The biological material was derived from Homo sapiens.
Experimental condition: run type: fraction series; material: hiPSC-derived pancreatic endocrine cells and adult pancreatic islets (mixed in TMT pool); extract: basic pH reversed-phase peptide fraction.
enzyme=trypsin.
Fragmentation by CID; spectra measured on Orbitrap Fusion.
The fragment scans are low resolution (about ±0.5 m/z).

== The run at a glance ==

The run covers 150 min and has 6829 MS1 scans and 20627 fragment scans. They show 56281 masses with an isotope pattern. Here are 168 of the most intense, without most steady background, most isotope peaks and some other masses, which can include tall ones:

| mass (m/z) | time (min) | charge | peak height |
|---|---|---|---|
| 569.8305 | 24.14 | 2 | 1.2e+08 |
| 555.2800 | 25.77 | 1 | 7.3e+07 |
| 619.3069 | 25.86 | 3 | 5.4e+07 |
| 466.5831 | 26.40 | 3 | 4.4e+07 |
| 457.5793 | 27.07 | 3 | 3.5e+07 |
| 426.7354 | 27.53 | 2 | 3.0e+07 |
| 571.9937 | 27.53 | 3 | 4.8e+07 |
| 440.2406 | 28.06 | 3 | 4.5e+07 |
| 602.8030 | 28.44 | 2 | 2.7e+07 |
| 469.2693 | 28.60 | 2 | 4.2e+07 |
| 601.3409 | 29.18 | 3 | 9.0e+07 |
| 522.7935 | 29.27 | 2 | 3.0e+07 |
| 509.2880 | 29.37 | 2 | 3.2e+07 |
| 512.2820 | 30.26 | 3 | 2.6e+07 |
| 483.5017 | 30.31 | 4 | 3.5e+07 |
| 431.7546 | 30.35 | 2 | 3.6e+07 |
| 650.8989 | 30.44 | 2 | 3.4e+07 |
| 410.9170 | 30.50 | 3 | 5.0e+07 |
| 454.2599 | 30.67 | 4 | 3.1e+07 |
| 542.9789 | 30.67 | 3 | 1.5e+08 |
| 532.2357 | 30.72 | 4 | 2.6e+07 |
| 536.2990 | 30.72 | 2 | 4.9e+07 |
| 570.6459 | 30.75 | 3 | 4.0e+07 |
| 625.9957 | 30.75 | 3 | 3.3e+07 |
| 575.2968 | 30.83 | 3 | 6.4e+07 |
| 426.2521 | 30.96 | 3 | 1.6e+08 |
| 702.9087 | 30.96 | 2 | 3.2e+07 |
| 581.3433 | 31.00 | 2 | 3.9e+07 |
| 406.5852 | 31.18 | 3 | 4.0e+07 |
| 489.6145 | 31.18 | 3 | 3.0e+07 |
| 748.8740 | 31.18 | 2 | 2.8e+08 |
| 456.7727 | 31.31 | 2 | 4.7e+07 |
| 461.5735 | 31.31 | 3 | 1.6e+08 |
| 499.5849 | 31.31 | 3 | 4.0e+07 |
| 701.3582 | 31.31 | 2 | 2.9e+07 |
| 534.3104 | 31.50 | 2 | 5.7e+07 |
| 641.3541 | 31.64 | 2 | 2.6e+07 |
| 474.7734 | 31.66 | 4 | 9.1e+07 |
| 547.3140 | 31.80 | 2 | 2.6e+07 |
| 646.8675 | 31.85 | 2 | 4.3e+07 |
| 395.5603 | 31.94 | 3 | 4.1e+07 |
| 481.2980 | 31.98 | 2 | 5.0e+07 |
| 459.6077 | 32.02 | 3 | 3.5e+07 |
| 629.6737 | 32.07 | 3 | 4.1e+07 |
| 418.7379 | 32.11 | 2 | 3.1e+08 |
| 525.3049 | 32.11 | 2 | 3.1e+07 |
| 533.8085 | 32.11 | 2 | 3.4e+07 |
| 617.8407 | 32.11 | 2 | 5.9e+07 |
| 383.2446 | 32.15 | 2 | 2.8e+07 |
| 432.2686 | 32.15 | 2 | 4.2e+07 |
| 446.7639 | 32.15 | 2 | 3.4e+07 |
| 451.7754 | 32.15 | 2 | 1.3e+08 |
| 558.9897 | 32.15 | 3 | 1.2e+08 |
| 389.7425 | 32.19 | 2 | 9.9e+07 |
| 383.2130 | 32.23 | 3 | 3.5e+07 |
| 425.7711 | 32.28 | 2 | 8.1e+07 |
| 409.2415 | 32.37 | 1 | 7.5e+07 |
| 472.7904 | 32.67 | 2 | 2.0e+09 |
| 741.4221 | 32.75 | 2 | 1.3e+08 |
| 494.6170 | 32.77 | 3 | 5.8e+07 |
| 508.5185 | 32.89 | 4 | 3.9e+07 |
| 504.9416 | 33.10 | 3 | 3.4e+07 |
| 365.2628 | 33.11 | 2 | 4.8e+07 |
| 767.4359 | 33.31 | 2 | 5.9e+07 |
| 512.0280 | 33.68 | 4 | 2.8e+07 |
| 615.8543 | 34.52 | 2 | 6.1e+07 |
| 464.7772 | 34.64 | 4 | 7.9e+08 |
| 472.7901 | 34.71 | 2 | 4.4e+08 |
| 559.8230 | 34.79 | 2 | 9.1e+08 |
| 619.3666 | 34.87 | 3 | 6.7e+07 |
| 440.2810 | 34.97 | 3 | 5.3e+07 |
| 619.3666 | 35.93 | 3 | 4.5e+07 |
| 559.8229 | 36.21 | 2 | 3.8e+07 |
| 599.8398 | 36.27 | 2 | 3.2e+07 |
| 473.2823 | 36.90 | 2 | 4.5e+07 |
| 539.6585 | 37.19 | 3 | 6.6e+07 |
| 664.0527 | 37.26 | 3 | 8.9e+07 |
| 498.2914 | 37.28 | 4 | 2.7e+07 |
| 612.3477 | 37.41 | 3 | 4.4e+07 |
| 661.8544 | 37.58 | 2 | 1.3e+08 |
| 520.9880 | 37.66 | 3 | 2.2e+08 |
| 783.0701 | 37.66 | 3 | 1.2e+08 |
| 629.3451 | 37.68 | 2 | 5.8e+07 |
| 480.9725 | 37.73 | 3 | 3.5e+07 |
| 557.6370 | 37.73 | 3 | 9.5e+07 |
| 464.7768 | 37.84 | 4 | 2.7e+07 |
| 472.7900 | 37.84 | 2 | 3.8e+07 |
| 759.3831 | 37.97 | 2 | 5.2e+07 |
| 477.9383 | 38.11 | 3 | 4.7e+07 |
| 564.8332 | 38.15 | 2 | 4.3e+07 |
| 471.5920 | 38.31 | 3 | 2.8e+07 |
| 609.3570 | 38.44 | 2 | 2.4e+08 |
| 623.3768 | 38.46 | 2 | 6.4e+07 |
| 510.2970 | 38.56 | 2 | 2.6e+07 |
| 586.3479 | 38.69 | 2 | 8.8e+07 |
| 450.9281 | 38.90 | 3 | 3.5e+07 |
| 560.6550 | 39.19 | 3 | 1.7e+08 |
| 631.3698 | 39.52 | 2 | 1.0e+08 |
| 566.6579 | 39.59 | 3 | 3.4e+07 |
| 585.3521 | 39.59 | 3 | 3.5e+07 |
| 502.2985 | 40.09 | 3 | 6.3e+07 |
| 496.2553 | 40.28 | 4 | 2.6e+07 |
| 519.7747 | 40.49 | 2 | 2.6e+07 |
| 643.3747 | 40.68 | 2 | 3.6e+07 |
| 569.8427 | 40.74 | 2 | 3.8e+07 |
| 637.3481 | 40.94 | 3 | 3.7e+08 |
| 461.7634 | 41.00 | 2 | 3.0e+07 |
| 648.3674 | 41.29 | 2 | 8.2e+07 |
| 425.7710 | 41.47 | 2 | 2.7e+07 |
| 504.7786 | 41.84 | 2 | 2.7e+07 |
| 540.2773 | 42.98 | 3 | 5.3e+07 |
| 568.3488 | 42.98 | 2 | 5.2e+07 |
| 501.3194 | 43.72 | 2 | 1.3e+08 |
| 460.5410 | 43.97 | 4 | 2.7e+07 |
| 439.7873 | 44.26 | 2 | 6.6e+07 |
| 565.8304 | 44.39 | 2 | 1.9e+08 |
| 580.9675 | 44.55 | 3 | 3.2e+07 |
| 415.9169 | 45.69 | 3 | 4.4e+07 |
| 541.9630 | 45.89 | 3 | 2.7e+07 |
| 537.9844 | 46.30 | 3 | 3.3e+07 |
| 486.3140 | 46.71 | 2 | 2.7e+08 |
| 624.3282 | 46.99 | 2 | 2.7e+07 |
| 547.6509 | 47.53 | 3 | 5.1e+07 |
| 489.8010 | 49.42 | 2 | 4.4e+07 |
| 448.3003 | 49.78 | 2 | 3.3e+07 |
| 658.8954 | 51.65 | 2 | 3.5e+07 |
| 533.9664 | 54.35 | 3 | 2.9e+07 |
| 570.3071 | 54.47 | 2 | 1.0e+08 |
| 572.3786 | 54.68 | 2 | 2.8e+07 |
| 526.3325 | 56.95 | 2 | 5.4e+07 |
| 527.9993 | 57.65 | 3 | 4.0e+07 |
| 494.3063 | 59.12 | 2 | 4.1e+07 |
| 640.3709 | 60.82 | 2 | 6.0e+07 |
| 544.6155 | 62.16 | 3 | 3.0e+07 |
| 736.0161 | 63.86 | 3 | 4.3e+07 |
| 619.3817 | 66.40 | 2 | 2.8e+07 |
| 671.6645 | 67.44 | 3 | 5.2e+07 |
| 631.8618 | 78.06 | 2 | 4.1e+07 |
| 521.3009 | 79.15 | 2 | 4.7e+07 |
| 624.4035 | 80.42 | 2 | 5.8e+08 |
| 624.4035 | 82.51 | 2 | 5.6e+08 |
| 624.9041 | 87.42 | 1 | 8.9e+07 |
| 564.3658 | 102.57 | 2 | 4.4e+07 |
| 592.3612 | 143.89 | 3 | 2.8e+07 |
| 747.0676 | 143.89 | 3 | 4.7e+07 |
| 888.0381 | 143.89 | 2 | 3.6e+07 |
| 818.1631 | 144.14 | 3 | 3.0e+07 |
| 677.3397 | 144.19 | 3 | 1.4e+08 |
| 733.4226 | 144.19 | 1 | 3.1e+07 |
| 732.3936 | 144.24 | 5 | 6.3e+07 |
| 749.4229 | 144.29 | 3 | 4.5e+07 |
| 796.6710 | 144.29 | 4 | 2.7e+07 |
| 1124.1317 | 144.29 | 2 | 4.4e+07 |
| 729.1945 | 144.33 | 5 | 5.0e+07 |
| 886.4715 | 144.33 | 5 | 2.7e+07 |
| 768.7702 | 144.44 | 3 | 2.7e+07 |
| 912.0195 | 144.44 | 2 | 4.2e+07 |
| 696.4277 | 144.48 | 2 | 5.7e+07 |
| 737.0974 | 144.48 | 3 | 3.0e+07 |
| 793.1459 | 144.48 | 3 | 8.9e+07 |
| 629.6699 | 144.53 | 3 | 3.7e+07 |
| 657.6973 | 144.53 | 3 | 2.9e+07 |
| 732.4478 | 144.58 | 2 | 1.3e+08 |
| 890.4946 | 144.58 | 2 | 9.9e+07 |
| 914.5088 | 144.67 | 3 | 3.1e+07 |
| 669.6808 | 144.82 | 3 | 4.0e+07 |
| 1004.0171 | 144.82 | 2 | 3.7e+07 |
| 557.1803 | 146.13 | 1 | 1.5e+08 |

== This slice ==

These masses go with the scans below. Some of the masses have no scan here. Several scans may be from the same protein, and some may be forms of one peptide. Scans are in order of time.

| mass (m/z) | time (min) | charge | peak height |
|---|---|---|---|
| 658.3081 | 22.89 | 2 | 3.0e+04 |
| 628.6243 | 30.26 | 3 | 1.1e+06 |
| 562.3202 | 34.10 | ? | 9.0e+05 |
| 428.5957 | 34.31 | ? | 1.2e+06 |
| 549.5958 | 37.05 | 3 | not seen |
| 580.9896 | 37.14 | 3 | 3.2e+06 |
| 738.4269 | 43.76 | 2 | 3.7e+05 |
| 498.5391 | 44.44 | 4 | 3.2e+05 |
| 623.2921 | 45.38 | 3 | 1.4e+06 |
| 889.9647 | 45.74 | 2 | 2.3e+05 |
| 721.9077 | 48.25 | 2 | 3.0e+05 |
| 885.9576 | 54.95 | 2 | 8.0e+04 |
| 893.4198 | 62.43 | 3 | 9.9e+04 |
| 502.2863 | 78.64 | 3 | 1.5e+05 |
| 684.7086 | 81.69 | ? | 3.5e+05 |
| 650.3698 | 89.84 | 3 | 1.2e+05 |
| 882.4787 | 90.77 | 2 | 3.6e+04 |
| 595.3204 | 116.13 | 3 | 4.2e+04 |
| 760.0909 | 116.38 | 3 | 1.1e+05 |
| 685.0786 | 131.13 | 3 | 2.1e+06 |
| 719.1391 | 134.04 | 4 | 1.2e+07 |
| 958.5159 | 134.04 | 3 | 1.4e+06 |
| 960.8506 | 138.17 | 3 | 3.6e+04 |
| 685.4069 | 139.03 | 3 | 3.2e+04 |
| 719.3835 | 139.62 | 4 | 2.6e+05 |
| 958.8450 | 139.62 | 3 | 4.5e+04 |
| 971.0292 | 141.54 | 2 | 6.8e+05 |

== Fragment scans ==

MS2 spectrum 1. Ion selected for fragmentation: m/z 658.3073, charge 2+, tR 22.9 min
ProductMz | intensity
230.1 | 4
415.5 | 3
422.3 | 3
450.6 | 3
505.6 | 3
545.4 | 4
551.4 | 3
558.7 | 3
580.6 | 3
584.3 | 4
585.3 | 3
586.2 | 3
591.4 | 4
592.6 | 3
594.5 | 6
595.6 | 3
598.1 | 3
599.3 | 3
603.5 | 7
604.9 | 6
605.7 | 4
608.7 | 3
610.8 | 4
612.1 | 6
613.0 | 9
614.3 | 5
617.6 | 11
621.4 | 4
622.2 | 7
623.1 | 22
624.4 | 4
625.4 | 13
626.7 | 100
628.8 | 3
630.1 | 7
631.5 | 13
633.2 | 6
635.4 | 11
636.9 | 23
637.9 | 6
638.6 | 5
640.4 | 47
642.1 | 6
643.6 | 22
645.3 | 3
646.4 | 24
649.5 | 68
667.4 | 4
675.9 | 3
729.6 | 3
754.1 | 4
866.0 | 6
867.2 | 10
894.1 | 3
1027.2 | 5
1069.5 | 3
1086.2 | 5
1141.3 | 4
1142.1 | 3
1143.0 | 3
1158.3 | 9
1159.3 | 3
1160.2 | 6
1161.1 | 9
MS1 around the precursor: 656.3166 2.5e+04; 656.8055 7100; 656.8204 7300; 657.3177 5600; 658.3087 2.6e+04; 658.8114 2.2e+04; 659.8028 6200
What each peak is: 754.1 is b5 | 867.2 is b6 +I | 1027.2 is b7 +C[+57.0215] | 1141.3 is b8 +N | 649.5 is parent-H2O^2
Candidates, best first: {"[+229.1629]-GYGC[+57.0215]SIC[+57.0215]NR": 0.95}
Protein: PR domain zinc finger protein 15 (PRDM15, P57071)

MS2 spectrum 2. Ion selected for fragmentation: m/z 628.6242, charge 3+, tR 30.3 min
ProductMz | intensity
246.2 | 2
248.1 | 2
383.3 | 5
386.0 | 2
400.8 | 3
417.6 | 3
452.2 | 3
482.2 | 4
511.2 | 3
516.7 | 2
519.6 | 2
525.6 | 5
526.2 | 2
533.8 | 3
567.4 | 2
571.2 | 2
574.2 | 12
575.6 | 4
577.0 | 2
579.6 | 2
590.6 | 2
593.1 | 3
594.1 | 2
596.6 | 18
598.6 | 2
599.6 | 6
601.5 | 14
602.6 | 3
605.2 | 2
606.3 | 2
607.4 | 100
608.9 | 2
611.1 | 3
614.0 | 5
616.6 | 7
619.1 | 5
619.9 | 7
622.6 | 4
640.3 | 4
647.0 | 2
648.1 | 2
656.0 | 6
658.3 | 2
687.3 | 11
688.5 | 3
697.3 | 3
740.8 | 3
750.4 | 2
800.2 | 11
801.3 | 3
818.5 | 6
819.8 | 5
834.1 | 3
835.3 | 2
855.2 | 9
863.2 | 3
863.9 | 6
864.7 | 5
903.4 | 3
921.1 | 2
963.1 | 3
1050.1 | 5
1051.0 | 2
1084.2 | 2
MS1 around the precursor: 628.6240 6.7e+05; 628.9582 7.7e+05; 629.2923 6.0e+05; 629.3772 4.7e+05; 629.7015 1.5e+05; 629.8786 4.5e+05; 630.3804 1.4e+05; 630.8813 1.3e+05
What each peak is: 246.2 is y2 +AR | 383.3 is y3 +H | 511.2 is y4 +Q | 640.3 is y5 +E | 800.2 is y6 +C[+57.0215] | 482.2 is y7^2 +Y | 525.6 is y8^2 +S | 574.2 is b4 | 687.3 is b5 +L | 819.8 is b12^2 | 855.2 is b13^2 +A | 903.4 is b7-H2O | 801.3 is y6 iso1
Candidates, best first: {"[+229.1629]-AASDLM[+15.9949]SYC[+57.0215]EQHAR": 0.99}
Protein: Guanine nucleotide-binding protein G(I)/G(S)/G(O) subunit gamma-7 (GNG7, O60262)

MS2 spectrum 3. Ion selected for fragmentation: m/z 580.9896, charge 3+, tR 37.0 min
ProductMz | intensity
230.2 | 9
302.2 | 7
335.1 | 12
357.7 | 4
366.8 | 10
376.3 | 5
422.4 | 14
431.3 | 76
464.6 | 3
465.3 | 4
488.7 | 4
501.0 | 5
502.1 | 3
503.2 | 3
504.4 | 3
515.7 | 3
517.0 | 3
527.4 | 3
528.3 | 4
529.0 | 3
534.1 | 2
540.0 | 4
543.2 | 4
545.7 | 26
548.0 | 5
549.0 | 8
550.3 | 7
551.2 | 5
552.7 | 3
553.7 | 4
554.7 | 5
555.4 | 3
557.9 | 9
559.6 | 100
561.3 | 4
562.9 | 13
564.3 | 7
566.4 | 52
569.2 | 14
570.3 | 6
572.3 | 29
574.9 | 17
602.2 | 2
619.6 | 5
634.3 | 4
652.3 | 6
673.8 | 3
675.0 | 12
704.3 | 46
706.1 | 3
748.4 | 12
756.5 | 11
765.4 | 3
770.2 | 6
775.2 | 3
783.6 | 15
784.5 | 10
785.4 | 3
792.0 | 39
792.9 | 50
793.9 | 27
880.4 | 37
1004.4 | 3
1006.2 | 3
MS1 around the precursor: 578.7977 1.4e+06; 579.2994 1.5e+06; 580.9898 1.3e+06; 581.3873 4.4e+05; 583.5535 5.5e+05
What each peak is: 366.8 is y4^2 | 545.7 is y7^2 +LDE | 675.0 is y10^2 +GTT | 652.3 is b4 | 765.4 is b5 +L | 880.4 is b6 +D | 748.4 is b9^2 +EEK[+229.1629] | 634.3 is b4-H2O | 422.4 is y5-H2O^2 or a2 | 431.3 is y5^2 or y9^3
Candidates, best first: {"[+229.1629]-YGTTLDEEK[+229.1629]AR": 0.99}
Protein: Teneurin-4 (TENM4, Q6N022)

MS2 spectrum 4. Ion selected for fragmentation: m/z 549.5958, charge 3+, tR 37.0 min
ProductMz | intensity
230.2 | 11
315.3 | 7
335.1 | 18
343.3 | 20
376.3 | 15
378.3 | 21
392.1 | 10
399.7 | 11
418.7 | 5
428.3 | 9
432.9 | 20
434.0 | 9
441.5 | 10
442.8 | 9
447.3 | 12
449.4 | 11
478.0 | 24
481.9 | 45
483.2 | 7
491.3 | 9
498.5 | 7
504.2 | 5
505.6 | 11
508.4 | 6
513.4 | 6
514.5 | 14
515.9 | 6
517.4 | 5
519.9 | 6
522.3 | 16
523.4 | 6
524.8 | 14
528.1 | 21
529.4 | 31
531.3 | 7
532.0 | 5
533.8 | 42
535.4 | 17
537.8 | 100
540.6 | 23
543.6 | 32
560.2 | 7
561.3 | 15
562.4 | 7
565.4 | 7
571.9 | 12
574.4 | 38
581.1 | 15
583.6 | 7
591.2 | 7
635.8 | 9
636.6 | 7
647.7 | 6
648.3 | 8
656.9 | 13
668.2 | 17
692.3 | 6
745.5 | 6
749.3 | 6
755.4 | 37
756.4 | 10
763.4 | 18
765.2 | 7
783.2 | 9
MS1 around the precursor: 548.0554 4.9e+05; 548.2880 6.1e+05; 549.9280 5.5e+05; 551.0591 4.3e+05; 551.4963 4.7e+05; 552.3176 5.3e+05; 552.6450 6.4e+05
What each peak is: 335.1 is y2 +C[+57.0215]R | 481.9 is y3 +M[+15.9949] | 581.1 is y4 +V | 668.2 is y5 +S | 783.2 is y6 +D | 392.1 is y6^2 | 442.8 is y7^2 +T | 428.3 is b2 +[+229.1629]-VV | 591.2 is b3 +Y | 648.3 is b4 +G | 763.4 is b5 +D | 432.9 is b6^2 +T | 533.8 is b8^2 +DS | 656.9 is b10^2 +VM[+15.9949] | 574.4 is b9-H2O^2 | 543.6 is parent-H2O^3
Candidates, best first: {"[+229.1629]-VVYGDTDSVM[+15.9949]C[+57.0215]R": 0.99}
Protein: DNA polymerase delta catalytic subunit (POLD1, P28340)

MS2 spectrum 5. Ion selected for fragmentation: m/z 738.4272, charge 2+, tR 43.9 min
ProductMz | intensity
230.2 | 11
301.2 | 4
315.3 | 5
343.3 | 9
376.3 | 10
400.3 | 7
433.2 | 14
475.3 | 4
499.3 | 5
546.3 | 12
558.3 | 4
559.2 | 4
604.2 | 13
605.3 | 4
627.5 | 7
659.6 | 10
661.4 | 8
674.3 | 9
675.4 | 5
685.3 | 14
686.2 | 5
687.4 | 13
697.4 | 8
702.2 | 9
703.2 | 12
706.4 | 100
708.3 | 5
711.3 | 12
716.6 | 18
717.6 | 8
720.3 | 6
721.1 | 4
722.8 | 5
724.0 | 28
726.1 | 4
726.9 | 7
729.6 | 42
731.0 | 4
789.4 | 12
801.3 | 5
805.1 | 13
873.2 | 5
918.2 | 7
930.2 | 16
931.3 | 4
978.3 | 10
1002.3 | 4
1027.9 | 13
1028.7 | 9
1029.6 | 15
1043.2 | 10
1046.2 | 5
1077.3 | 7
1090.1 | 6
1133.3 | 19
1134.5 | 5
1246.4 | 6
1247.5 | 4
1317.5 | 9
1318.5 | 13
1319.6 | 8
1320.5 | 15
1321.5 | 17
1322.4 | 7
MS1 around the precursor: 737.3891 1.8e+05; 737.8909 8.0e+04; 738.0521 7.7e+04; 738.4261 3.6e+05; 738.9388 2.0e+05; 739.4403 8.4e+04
What each peak is: 376.3 is y1 +K[+229.1629] | 433.2 is y2 +G | 546.3 is y3 +I | 789.4 is y5 +NE | 1133.3 is y8 +SQE | 343.3 is b1 +[+229.1629]-I | 558.3 is b3 +SQ | 687.4 is b4 +E | 801.3 is b5 +N | 930.2 is b6 +E | 1043.2 is b7 +I | 315.3 is a1 | 729.6 is parent-H2O^2 | 931.3 is b6 iso1
Candidates, best first: {"[+229.1629]-ISQENEIGK[+229.1629]": 0.99}
Protein: Nibrin (NBN, O60934)

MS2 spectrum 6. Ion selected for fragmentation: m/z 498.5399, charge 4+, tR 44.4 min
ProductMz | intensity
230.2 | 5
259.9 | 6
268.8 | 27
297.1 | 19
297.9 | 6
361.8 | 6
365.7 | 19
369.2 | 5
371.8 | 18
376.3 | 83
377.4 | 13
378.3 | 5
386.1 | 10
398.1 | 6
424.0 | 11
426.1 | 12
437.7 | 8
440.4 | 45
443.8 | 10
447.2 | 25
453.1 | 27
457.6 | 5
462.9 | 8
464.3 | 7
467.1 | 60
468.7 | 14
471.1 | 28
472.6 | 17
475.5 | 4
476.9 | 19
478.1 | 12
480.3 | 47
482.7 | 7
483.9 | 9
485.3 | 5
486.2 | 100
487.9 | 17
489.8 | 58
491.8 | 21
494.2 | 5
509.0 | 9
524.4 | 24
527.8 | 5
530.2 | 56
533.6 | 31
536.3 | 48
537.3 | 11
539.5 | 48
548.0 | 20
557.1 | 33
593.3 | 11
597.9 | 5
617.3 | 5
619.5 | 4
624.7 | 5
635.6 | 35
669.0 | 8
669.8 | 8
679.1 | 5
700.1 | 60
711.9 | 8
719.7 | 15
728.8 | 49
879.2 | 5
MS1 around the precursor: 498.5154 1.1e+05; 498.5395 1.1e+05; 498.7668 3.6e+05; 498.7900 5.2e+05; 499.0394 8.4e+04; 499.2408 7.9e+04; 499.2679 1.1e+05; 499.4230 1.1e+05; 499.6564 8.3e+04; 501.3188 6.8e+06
What each peak is: 376.3 is y1 +K[+229.1629] | 536.3 is y2 +C[+57.0215] | 268.8 is y2^2 | 635.6 is y3 +V | 711.9 is y8^2 | 557.1 is b6^2 | 371.8 is b6^3 | 679.1 is b8^2 +PF | 453.1 is b8^3 | 728.8 is b9^2 +V | 486.2 is b9^3 | 539.5 is b10^3 +C[+57.0215] | 617.3 is y3-H2O | 548.0 is b6-H2O^2 | 719.7 is b9-H2O^2 | 440.4 is y5^2 or a2 | 494.2 is parent-H2O^4 | 377.4 is y1 iso1 | 537.3 is y2 iso1
Candidates, best first: {"[+229.1629]-THTGEK[+229.1629]PFVC[+57.0215]K[+229.1629]": 0.95}
Protein: Zinc finger protein OZF (ZNF146, Q15072) (or a close relative)

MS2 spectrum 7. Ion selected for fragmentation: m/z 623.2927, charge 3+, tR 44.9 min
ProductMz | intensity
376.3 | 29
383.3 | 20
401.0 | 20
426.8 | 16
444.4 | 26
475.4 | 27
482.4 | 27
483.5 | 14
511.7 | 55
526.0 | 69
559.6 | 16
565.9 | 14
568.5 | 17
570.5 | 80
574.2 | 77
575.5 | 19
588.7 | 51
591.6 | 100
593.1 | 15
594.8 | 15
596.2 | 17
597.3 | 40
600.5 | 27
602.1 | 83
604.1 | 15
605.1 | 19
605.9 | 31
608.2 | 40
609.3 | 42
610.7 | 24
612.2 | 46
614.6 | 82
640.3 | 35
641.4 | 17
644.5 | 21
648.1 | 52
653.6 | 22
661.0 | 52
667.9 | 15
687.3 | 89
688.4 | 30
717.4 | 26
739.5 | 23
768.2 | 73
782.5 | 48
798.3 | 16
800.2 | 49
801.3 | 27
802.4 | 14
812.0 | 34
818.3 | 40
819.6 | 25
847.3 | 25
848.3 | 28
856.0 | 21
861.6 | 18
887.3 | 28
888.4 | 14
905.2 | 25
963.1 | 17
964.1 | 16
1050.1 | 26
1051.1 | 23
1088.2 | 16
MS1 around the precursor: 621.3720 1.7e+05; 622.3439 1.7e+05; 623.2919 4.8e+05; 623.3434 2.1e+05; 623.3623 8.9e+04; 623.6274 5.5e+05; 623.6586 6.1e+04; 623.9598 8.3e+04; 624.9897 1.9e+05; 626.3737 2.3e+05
Compared with scan 2, the neutral mass is about 15.99 Da lighter. Shared peaks include that scan's b4, b5, y5, y6 and y7^2. Shifted by that mass, divided by the ion's charge: that scan's b12^2 to 812.0, b13^2 to 847.3.
What each peak is: 640.3 is y5 | 800.2 is y6 +C[+57.0215] | 482.4 is y7^2 +Y | 591.6 is y9^2 +MS | 648.1 is y10^2 +L | 574.2 is b4 | 687.3 is b5 +L | 818.3 is b6 +M | 614.6 is b9^2 +SYC[+57.0215] | 812.0 is b12^2 +EQH | 847.3 is b13^2 +A | 605.9 is b9-H2O^2 | 641.4 is y5 iso1 | 688.4 is b5 iso1 | 801.3 is y6 iso1
Candidates, best first: {"[+229.1629]-AASDLMSYC[+57.0215]EQHAR": 0.99}
Protein: Guanine nucleotide-binding protein G(I)/G(S)/G(O) subunit gamma-7 (GNG7, O60262)

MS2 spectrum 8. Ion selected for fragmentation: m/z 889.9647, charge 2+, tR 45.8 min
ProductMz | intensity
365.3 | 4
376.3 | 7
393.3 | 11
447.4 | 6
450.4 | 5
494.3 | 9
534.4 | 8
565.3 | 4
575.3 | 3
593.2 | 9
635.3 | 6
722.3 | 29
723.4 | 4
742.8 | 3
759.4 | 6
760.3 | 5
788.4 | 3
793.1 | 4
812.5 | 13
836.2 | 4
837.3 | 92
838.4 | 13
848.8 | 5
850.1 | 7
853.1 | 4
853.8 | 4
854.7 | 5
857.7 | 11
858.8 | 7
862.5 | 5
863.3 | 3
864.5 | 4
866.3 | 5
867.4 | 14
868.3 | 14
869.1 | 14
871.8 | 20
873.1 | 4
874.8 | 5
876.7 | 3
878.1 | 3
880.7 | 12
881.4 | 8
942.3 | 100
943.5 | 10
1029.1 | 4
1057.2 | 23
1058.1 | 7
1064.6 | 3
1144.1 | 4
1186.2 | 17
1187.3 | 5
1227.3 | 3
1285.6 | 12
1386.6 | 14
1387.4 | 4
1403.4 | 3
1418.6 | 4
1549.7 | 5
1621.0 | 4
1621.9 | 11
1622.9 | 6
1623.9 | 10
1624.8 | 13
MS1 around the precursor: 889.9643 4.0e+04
What each peak is: 376.3 is y1 +K[+229.1629] | 447.4 is y2 +A | 534.4 is y3 +S | 635.3 is y4 +T | 942.3 is y7 +GYS | 1186.2 is y9 +EN[+0.9840] | 1285.6 is y10 +V | 1386.6 is y11 +T | 393.3 is b1 +[+229.1629]-Y | 494.3 is b2 +T | 593.2 is b3 +V | 837.3 is b5 +EN[+0.9840] | 1403.4 is b11 | 867.4 is y6-H2O | 575.3 is b3-H2O | 365.3 is a1 | 565.3 is a3 | 866.3 is a6 | 722.3 is b4 or y5 | 1057.2 is b7 or y8 | 880.7 is parent-H2O^2 | 838.4 is b5 iso1 | 1187.3 is y9 iso1 | 1387.4 is y11 iso1
Candidates, best first: {"[+229.1629]-YTVEN[+0.9840]GYSTSAK[+229.1629]": 0.85}
Protein: DNA polymerase delta catalytic subunit (POLD1, P28340)

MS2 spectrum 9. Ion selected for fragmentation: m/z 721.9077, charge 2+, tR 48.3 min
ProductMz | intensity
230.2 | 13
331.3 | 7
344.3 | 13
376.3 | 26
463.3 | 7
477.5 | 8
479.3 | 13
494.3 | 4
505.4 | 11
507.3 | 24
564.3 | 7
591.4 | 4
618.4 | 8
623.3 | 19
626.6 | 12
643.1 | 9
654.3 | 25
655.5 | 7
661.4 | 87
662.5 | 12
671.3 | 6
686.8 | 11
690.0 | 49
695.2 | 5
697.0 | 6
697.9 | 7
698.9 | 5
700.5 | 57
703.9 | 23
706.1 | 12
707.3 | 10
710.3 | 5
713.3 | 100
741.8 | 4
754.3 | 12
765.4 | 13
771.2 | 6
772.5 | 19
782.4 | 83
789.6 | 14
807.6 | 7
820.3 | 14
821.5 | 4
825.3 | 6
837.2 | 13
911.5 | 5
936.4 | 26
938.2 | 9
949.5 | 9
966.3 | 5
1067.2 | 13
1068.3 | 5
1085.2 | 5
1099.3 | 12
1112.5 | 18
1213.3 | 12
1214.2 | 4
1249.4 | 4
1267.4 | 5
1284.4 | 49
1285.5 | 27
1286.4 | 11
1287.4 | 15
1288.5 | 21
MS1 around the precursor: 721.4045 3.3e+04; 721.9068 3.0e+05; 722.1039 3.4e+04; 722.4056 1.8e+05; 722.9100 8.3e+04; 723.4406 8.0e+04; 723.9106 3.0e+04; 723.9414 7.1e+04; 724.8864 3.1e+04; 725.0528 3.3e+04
What each peak is: 376.3 is y1 +K[+229.1629] | 564.3 is y3 +ST | 661.4 is y4 +P | 331.3 is y4^2 | 789.6 is y5 +Q | 936.4 is y6 +F | 344.3 is b1 +[+229.1629]-N | 507.3 is b2 +Y | 654.3 is b3 +F | 782.4 is b4 +Q | 772.5 is y5-NH3 | 765.4 is b4-NH3 | 949.5 is b6-NH3 | 479.3 is a2 | 713.3 is parent-H2O^2 | 655.5 is b3 iso1 | 662.5 is y4 iso1
Candidates, best first: {"[+229.1629]-NYFQPSTK[+229.1629]": 0.99}
Protein: Nibrin (NBN, O60934)

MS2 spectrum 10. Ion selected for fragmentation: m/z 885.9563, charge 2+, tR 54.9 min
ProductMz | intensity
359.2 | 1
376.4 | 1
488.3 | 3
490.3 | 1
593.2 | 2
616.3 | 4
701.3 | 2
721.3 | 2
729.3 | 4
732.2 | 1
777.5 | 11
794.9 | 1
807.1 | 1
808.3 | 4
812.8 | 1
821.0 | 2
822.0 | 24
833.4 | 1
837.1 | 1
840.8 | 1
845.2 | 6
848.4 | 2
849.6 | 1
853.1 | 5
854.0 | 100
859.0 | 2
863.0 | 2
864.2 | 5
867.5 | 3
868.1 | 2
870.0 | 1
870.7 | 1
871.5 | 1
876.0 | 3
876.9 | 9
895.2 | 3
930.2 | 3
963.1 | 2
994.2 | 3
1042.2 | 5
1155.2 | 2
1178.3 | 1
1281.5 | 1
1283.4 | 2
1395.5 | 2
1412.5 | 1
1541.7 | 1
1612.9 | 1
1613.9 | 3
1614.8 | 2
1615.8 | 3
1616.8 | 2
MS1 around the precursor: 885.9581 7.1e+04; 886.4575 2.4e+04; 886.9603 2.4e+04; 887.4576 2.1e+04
What each peak is: 593.2 is y3 +GC[+57.0215]K[+229.1629] | 808.3 is y5 +SQ | 895.2 is y6 +S | 488.3 is b2 +[+229.1629]-EE | 616.3 is b3 +Q | 729.3 is b4 +L | 876.9 is parent-H2O^2
Candidates, best first: {"[+229.1629]-EEQLFSSQGC[+57.0215]K[+229.1629]": 0.99}
Protein: Torsin-3A (TOR3A, Q9H497)

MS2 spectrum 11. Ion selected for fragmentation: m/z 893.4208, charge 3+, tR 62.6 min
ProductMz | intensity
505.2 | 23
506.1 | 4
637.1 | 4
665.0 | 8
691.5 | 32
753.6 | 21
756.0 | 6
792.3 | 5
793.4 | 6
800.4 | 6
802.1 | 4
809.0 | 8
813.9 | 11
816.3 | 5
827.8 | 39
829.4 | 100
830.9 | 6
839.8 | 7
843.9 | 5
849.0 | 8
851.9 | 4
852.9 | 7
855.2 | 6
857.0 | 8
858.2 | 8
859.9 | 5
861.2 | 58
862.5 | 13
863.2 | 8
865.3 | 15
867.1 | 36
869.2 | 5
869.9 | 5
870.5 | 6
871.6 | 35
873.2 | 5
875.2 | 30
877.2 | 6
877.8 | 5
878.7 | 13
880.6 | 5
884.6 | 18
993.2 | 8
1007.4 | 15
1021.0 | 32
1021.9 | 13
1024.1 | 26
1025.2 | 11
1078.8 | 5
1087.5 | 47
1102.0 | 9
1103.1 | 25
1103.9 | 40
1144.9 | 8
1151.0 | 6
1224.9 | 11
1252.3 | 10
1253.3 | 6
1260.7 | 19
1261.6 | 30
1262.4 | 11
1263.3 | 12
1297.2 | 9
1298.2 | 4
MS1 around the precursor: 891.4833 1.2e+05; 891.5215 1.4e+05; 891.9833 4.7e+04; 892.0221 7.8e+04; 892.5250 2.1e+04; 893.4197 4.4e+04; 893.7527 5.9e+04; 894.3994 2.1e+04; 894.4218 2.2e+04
What each peak is: 1024.1 is y8 | 691.5 is y9^2 +K[+229.1629] | 756.0 is y10^2 +E | 829.4 is y11^2 +F | 1087.5 is y16^2 | 1144.9 is y17^2 +D | 505.2 is b2 +[+229.1629]-C[+57.0215]D | 665.0 is b3 +C[+57.0215] | 849.0 is b5 +PS | 1021.0 is b7 +GD | 1297.2 is b9 +FE | 827.8 is b10^2 +K[+229.1629] | 1102.0 is b14^2 | 1252.3 is b17^2 +VTT | 637.1 is a3 | 1007.4 is y15^2 or y8-NH3 | 506.1 is b2 iso1 | 1021.9 is b7 iso1 | 1025.2 is y8 iso1 | 1298.2 is b9 iso1
Candidates, best first: {"[+229.1629]-C[+57.0215]DC[+57.0215]PSGDFEK[+229.1629]PYC[+57.0215]QVTTR": 0.99}
Protein: Cadherin EGF LAG seven-pass G-type receptor 2 (CELSR2, Q9HCU4)

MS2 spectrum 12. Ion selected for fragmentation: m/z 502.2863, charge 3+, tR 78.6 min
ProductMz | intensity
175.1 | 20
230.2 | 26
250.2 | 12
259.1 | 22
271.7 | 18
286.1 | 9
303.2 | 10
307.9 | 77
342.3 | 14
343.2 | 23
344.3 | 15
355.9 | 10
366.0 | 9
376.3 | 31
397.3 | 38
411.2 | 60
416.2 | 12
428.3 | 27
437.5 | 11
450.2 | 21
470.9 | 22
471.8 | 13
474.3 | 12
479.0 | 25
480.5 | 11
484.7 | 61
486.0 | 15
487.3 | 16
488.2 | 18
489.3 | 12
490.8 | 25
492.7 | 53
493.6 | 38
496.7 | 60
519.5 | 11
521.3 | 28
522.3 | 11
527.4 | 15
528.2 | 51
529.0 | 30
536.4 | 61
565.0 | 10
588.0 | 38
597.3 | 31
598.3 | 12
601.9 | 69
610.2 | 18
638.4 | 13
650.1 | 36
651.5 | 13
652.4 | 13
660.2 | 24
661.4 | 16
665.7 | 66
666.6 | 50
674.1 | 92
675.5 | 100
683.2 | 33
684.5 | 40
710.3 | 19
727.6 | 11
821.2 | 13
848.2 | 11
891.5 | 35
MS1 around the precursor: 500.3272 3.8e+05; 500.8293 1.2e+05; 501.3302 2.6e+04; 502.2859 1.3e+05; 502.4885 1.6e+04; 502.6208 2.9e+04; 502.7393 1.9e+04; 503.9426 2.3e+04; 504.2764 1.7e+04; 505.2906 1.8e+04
What each peak is: 175.1 is y1 +R | 303.2 is y2 +Q | 450.2 is y3 +F | 521.3 is y4 +A | 650.1 is y5 +E | 891.5 is y7 +LQ | 343.2 is b1 +[+229.1629]-L | 250.2 is b2^2 +R | 307.9 is b3^2 +D | 727.6 is b4 +L | 428.3 is b5^2 +Q | 492.7 is b6^2 +E | 528.2 is b7^2 +A | 601.9 is b8^2 +F | 286.1 is y2-NH3 | 496.7 is parent-H2O^3 | 522.3 is y4 iso1
Candidates, best first: {"[+229.1629]-LRDLQEAFQR": 0.99}
Protein: Charged multivesicular body protein 7 (CHMP7, Q8WUX9)

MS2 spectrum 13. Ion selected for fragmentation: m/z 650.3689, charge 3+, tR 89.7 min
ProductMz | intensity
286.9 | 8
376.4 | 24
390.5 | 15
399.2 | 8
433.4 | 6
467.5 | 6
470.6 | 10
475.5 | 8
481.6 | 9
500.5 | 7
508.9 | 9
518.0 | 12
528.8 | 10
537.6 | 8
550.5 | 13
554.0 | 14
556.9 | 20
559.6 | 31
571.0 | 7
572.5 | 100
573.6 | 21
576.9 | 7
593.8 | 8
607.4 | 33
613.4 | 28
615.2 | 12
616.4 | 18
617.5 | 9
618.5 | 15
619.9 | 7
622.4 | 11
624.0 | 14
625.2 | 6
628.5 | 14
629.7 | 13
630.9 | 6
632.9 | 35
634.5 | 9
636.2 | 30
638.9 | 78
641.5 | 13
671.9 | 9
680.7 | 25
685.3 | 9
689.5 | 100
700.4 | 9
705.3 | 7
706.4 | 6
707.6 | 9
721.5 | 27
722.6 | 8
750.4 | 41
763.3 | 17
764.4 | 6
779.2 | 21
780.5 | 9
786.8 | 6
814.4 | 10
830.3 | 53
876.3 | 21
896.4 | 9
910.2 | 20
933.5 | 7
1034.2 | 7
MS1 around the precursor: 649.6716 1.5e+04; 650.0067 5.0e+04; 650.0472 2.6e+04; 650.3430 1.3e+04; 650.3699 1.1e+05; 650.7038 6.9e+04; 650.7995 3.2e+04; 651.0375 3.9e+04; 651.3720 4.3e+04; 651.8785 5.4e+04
What each peak is: 376.4 is y1 +K[+229.1629] | 475.5 is y2 +V | 572.5 is y3 +P | 286.9 is y3^2 | 700.4 is y4 +Q | 814.4 is y5 +N | 537.6 is y8^2 +GTT | 593.8 is y9^2 +I | 780.5 is y12^2 +PYI | 933.5 is b6 | 467.5 is b6^2 | 518.0 is b7^2 +T | 689.5 is b10^2 +TNQ | 559.6 is b8-H2O^2 | 622.4 is a3 | 508.9 is y7^2 or b7-H2O^2 | 573.6 is y3 iso1
Candidates, best first: {"[+229.1629]-C[+57.0215]PYIIGTTNQPVK[+229.1629]": 0.99}
Protein: Neuron navigator 1 (NAV1, Q8NEY1)

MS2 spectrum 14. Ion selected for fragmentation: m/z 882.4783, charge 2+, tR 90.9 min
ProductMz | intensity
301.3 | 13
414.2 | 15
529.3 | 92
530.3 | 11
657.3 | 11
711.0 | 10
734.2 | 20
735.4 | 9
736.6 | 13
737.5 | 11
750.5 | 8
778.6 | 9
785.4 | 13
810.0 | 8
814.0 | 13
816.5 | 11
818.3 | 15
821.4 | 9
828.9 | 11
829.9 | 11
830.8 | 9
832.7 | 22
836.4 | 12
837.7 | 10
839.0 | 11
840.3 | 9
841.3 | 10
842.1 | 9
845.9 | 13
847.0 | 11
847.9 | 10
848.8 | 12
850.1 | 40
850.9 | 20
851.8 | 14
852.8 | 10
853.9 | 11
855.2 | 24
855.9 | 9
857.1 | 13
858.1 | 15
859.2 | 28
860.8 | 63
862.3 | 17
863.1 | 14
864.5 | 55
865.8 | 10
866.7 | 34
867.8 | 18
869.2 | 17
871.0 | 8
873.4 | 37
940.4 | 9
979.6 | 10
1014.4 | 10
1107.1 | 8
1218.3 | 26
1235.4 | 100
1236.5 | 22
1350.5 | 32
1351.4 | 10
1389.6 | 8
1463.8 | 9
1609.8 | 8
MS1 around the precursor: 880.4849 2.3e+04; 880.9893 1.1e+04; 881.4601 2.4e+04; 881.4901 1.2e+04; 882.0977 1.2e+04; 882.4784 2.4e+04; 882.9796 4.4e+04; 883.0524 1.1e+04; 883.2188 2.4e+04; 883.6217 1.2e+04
What each peak is: 750.5 is y6 | 821.4 is y7 +A | 979.6 is y9 +TG | 1235.4 is y11 +QQ | 1350.5 is y12 +N[+0.9840] | 1463.8 is y13 +I | 301.3 is b1 +[+229.1629]-A | 414.2 is b2 +I | 529.3 is b3 +N[+0.9840] | 657.3 is b4 +Q | 785.4 is b5 +Q | 1014.4 is b8 +TGA | 1389.6 is b11 +FVE | 873.4 is parent-H2O^2 | 530.3 is b3 iso1 | 1236.5 is y11 iso1 | 1351.4 is y12 iso1
Candidates, best first: {"[+229.1629]-AIN[+0.9840]QQTGAFVEISR": 0.98}
Protein: Far upstream element-binding protein 2 (KHSRP, Q92945)

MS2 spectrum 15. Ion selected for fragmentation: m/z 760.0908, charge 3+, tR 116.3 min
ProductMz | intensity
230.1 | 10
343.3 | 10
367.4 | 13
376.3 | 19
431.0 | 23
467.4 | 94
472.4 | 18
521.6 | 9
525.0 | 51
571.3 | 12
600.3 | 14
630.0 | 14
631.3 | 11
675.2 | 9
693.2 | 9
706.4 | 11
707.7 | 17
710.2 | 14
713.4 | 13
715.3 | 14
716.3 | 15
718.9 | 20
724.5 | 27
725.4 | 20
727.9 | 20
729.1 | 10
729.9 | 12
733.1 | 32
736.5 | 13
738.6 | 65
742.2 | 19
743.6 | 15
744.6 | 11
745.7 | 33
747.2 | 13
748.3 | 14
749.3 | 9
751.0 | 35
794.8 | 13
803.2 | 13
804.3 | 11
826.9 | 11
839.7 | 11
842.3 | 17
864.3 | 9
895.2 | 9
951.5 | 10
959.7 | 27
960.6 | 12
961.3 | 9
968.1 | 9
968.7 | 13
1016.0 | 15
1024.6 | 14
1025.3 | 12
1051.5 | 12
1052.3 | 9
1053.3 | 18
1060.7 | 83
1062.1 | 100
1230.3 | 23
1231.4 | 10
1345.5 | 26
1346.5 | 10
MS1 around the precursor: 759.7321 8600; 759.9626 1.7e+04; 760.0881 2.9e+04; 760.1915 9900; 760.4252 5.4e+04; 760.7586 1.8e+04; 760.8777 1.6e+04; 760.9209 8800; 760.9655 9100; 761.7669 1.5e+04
What each peak is: 376.3 is y1 +K[+229.1629] | 733.1 is y2 +K[+229.1629] | 467.4 is y4^2 +AE | 525.0 is y5^2 +D | 718.9 is y8^2 +C[+57.0215]LD | 839.7 is y10^2 +LE | 968.7 is y12^2 +EQ | 343.3 is b1 +[+229.1629]-L | 600.3 is b3 +EQ | 713.4 is b4 +L | 842.3 is b5 +E | 1230.3 is b8 +C[+57.0215]LD | 1345.5 is b9 +D | 715.3 is y2-H2O | 716.3 is y2-NH3 | 1231.4 is b8 iso1 | 1346.5 is b9 iso1
Candidates, best first: {"[+229.1629]-LEQLEC[+57.0215]LDDAEK[+229.1629]K[+229.1629]": 0.99}
Protein: NEDD8 ultimate buster 1 (NUB1, Q9Y5A7)

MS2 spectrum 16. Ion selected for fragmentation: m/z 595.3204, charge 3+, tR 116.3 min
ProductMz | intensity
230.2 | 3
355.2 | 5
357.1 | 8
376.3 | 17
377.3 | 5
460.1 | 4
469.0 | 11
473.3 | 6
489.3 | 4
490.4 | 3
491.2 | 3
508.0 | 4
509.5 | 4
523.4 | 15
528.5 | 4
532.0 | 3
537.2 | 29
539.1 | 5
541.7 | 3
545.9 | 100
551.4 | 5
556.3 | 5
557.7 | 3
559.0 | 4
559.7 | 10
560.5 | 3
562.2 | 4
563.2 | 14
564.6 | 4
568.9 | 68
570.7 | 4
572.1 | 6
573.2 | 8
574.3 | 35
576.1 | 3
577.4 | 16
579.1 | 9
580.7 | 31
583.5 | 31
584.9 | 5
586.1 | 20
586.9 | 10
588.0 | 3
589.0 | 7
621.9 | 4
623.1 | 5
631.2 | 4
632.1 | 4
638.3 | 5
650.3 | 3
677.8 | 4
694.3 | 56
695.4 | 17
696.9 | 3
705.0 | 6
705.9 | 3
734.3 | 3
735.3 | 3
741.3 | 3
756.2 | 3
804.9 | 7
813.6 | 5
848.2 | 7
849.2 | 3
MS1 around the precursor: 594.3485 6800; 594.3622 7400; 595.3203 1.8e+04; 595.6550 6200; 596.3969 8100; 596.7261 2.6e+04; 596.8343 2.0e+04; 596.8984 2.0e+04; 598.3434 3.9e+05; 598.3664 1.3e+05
What each peak is: 376.3 is y1 +K[+229.1629] | 523.4 is y2 +F | 638.3 is y3 +D | 469.0 is y6^2 +PSN | 545.9 is y8^2 +PG | 563.2 is b3 +[+229.1629]-YGL | 694.3 is b4 +M | 734.3 is y4-H2O | 537.2 is y8-NH3^2 or y8-H2O^2 | 377.3 is y1 iso1 | 695.4 is b4 iso1
Candidates, best first: {"[+229.1629]-YGLMPGPSNDFK[+229.1629]": 0.99}
Protein: Zinc finger and BTB domain-containing protein 10 (ZBTB10, Q96DT7)

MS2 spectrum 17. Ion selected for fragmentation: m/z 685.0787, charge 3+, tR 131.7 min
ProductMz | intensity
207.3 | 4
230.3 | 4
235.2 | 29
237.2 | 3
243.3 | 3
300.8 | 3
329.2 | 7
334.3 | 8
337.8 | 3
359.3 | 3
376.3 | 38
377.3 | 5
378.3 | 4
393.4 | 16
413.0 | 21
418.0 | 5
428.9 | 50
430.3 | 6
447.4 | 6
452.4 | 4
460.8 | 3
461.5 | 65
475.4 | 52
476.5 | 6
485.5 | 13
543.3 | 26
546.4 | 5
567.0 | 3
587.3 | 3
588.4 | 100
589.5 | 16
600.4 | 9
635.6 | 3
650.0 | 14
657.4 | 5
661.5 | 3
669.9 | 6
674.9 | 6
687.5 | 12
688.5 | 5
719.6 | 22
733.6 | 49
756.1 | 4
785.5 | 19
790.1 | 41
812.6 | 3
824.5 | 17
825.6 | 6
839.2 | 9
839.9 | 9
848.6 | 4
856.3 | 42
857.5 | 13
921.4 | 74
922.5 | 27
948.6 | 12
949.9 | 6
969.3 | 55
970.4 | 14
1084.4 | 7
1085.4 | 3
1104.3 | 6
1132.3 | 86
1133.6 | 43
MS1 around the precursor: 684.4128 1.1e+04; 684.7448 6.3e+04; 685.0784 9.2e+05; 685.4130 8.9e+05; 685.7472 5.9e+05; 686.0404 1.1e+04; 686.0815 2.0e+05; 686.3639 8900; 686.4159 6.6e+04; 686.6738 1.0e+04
What each peak is: 376.3 is y1 +K[+229.1629] | 475.4 is y2 +V | 588.4 is y3 +L | 687.5 is y4 +V | 824.5 is y5 +H | 413.0 is y5^2 | 921.4 is y6 +P | 461.5 is y6^2 | 756.1 is y12^2 | 812.6 is y13^2 +L | 430.3 is b2 +[+229.1629]-EA | 543.3 is b3 +L | 600.4 is b4 +G | 657.4 is b5 +G | 785.5 is b6 +Q | 393.4 is b6^2 | 856.3 is b7 +A | 428.9 is b7^2 | 969.3 is b8 +L | 567.0 is b9^2 +Y | 733.6 is b12^2 +PHV | 790.1 is b13^2 +L | 839.9 is b14^2 +V | 485.5 is b8^2 or y11^3 | 377.3 is y1 iso1 | 476.5 is y2 iso1 | 589.5 is y3 iso1 | 688.5 is y4 iso1 | 825.6 is y5 iso1 | 922.5 is y6 iso1 | 970.4 is b8 iso1
Candidates, best first: {"[+229.1629]-EALGGQALYPHVLVK[+229.1629]": 0.99}
Protein: Heterogeneous nuclear ribonucleoprotein U-like protein 1 (HNRNPUL1, Q9BUJ2)

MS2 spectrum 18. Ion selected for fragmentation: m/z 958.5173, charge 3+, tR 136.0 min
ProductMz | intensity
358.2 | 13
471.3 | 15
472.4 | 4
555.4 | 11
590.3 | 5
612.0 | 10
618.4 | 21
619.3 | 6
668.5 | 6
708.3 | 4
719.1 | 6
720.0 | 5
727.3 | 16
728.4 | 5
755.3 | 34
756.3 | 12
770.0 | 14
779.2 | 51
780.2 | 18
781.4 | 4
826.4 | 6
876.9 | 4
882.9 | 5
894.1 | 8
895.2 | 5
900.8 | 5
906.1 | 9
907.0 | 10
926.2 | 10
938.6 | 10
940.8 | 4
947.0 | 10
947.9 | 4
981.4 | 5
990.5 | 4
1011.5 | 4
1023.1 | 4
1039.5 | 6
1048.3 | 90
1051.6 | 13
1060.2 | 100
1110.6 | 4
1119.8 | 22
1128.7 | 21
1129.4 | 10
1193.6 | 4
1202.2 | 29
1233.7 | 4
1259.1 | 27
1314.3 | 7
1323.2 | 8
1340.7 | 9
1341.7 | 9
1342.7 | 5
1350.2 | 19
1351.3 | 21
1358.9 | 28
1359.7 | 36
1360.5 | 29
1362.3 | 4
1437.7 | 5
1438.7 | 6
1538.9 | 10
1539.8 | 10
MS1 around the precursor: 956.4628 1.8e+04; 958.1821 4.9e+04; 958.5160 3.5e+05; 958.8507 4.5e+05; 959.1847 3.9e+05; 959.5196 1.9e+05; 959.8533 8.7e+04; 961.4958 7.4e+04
What each peak is: 708.3 is y6 | 779.2 is y7 +A | 1437.7 is y11 | 1538.9 is y12 +T | 770.0 is y12^2 | 826.4 is y13^2 +I | 882.9 is y14^2 +L | 947.0 is y15^2 +Q | 1011.5 is y16^2 +E | 1060.2 is y17^2 +P | 1128.7 is y18^2 +H | 1202.2 is y19^2 +F | 1259.1 is y20^2 +L | 358.2 is b1 +[+229.1629]-Q | 471.3 is b2 +L | 618.4 is b3 +F | 755.3 is b4 +H | 555.4 is b7^2 +PEQ | 612.0 is b8^2 +L | 668.5 is b9^2 +I | 926.2 is b12^2 +TGK[+229.1629] | 990.5 is b13^2 +E | 1048.3 is b14^2 +D | 1350.2 is b20^2 | 590.3 is a3 | 472.4 is b2 iso1 | 756.3 is b4 iso1 | 780.2 is y7 iso1 | 1539.8 is y12 iso1
Candidates, best first: {"[+229.1629]-QLFHPEQLITGK[+229.1629]EDAANNYAR": 0.99}
Protein: Tubulin alpha-1C chain (TUBA1C, Q9BQE3) (or a close relative)

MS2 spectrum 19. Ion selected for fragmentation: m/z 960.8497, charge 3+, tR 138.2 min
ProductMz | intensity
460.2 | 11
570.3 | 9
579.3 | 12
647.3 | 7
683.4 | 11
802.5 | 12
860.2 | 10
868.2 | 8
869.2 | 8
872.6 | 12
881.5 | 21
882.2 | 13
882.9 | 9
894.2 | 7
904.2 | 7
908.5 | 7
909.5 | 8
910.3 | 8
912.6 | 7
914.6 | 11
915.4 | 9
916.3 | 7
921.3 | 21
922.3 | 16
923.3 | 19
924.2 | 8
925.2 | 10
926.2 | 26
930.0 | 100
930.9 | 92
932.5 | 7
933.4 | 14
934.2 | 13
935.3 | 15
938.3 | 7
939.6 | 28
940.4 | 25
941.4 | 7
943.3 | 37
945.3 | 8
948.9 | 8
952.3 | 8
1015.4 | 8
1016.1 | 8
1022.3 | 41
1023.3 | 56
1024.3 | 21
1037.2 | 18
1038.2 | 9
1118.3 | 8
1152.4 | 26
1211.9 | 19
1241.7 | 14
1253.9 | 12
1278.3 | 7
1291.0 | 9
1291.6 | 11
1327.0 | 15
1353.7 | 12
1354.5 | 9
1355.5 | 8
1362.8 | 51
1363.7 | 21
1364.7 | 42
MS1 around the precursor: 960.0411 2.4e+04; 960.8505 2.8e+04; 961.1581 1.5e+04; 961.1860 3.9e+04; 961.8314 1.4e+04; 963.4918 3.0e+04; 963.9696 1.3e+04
What each peak is: no ion series assigned
Candidates, best first: unknown

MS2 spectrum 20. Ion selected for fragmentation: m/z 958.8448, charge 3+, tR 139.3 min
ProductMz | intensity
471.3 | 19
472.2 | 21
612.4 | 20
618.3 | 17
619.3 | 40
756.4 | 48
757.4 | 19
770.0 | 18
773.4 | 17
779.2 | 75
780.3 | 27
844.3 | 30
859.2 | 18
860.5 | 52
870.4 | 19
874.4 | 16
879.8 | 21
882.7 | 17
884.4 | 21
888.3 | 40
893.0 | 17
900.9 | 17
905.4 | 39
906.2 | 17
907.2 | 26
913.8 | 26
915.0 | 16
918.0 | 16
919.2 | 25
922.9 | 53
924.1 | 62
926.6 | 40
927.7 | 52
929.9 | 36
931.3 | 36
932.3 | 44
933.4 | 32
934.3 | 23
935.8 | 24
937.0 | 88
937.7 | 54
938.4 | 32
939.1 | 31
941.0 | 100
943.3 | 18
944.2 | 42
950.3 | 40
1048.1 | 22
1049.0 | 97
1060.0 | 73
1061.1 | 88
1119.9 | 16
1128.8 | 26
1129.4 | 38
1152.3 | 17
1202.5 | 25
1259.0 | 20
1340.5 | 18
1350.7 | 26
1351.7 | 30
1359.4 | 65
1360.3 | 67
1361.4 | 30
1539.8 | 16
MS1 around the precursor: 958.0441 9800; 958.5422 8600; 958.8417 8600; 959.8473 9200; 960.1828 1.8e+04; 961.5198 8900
Against scan 18, this peptide measures about 0.98 Da heavier. The peaks in common include that scan's b12^2, b20^2, y7, y12^2, y17^2, y18^2, y19^2 and y20^2.
What each peak is: 779.2 is y7 | 770.0 is y12^2 | 1060.0 is y17^2 | 1128.8 is y18^2 +H | 1202.5 is y19^2 +F | 1259.0 is y20^2 +L | 472.2 is b2 +[+229.1629]-Q[+0.9840]L | 619.3 is b3 +F | 756.4 is b4 +H | 612.4 is b8^2 | 926.6 is b12^2 | 618.3 is b12^3 | 1049.0 is b14^2 +ED | 1350.7 is b20^2 | 900.9 is b20^3 | 1119.9 is b16^2 or y18-H2O^2 | 757.4 is b4 iso1 | 780.3 is y7 iso1
Candidates, best first: {"[+229.1629]-Q[+0.9840]LFHPEQLITGK[+229.1629]EDAANNYAR": 0.90}
Protein: Tubulin alpha-1C chain (TUBA1C, Q9BQE3) (or a close relative)

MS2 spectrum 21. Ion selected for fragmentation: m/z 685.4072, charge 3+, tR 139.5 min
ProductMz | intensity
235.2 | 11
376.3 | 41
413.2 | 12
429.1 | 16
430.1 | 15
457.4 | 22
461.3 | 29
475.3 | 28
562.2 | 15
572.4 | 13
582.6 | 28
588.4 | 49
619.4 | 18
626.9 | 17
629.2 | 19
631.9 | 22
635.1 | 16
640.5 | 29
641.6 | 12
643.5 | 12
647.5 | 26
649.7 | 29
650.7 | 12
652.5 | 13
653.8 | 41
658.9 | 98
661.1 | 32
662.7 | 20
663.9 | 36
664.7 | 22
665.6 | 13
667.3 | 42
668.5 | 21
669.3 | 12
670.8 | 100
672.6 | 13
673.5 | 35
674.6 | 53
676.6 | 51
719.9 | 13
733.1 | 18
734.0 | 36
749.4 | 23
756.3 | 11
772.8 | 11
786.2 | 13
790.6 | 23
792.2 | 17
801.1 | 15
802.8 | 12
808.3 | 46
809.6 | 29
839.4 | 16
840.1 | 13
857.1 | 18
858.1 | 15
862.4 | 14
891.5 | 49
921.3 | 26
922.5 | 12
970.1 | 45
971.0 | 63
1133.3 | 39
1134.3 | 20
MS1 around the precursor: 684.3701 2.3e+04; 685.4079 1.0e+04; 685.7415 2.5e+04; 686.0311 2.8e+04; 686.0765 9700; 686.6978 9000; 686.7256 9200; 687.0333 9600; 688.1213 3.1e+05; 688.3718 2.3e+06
Against scan 17, this peptide measures about 0.99 Da heavier. Shared peaks include that scan's b7^2, b12^2, b14^2, y1, y2, y3 and y12^2.
What each peak is: 376.3 is y1 +K[+229.1629] | 475.3 is y2 +V | 588.4 is y3 +L | 635.1 is y9^2 | 756.3 is y12^2 +GGQ[+0.9840] | 786.2 is b6 | 429.1 is b7^2 +A | 734.0 is b12^2 | 790.6 is b13^2 +L | 840.1 is b14^2 +V
Candidates, best first: {"[+229.1629]-EALGGQ[+0.9840]ALYPHVLVK[+229.1629]": 0.90}
Protein: Heterogeneous nuclear ribonucleoprotein U-like protein 1 (HNRNPUL1, Q9BUJ2)

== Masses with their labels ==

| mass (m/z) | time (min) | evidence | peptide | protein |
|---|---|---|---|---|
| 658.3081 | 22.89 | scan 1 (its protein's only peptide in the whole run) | [+229.1629]-GYGC[+57.0215]SIC[+57.0215]NR | PRDM15 (rests on one peptide) |
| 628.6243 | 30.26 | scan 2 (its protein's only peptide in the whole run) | [+229.1629]-AASDLM[+15.9949]SYC[+57.0215]EQHAR | GNG7 (rests on one peptide) |
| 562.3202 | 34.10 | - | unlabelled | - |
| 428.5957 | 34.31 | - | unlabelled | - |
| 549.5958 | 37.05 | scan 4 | [+229.1629]-VVYGDTDSVM[+15.9949]C[+57.0215]R | POLD1 |
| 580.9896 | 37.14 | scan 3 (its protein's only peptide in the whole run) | [+229.1629]-YGTTLDEEK[+229.1629]AR | TENM4 (rests on one peptide) |
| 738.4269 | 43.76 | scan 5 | [+229.1629]-ISQENEIGK[+229.1629] | NBN |
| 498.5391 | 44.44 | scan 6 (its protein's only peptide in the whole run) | [+229.1629]-THTGEK[+229.1629]PFVC[+57.0215]K[+229.1629] | ZNF146 (or a close relative) (rests on one peptide) |
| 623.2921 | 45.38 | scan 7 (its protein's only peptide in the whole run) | [+229.1629]-AASDLMSYC[+57.0215]EQHAR | GNG7 (rests on one peptide) |
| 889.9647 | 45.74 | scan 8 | [+229.1629]-YTVEN[+0.9840]GYSTSAK[+229.1629] | POLD1 |
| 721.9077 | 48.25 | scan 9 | [+229.1629]-NYFQPSTK[+229.1629] | NBN |
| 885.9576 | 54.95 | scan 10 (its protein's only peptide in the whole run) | [+229.1629]-EEQLFSSQGC[+57.0215]K[+229.1629] | TOR3A (rests on one peptide) |
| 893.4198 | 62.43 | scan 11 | [+229.1629]-C[+57.0215]DC[+57.0215]PSGDFEK[+229.1629]PYC[+57.0215]QVTTR | CELSR2 |
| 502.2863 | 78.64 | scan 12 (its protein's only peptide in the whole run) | [+229.1629]-LRDLQEAFQR | CHMP7 (rests on one peptide) |
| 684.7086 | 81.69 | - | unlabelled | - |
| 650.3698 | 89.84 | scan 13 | [+229.1629]-C[+57.0215]PYIIGTTNQPVK[+229.1629] | NAV1 |
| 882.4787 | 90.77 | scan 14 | [+229.1629]-AIN[+0.9840]QQTGAFVEISR | KHSRP |
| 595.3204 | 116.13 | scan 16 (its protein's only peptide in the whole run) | [+229.1629]-YGLMPGPSNDFK[+229.1629] | ZBTB10 (rests on one peptide) |
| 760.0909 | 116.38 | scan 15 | [+229.1629]-LEQLEC[+57.0215]LDDAEK[+229.1629]K[+229.1629] | NUB1 |
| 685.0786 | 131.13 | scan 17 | [+229.1629]-EALGGQALYPHVLVK[+229.1629] | HNRNPUL1 |
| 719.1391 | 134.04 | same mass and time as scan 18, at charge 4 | [+229.1629]-QLFHPEQLITGK[+229.1629]EDAANNYAR | TUBA1C (or a close relative) |
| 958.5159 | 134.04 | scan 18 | [+229.1629]-QLFHPEQLITGK[+229.1629]EDAANNYAR | TUBA1C (or a close relative) |
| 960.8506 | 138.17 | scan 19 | unlabelled | - |
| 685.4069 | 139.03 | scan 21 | [+229.1629]-EALGGQ[+0.9840]ALYPHVLVK[+229.1629] | HNRNPUL1 |
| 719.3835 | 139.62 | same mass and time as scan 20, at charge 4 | [+229.1629]-Q[+0.9840]LFHPEQLITGK[+229.1629]EDAANNYAR | TUBA1C (or a close relative) |
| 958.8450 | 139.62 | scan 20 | [+229.1629]-Q[+0.9840]LFHPEQLITGK[+229.1629]EDAANNYAR | TUBA1C (or a close relative) |
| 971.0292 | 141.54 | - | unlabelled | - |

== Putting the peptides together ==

- Scans 4 and 8: 2 peptides of DNA polymerase delta catalytic subunit (POLD1, P28340). These scans cover residues 739-762 of its 1107 residues.
- Scans 5 and 9: 2 peptides of Nibrin (NBN, O60934). These scans cover residues 457-464 and 614-622 of its 754 residues.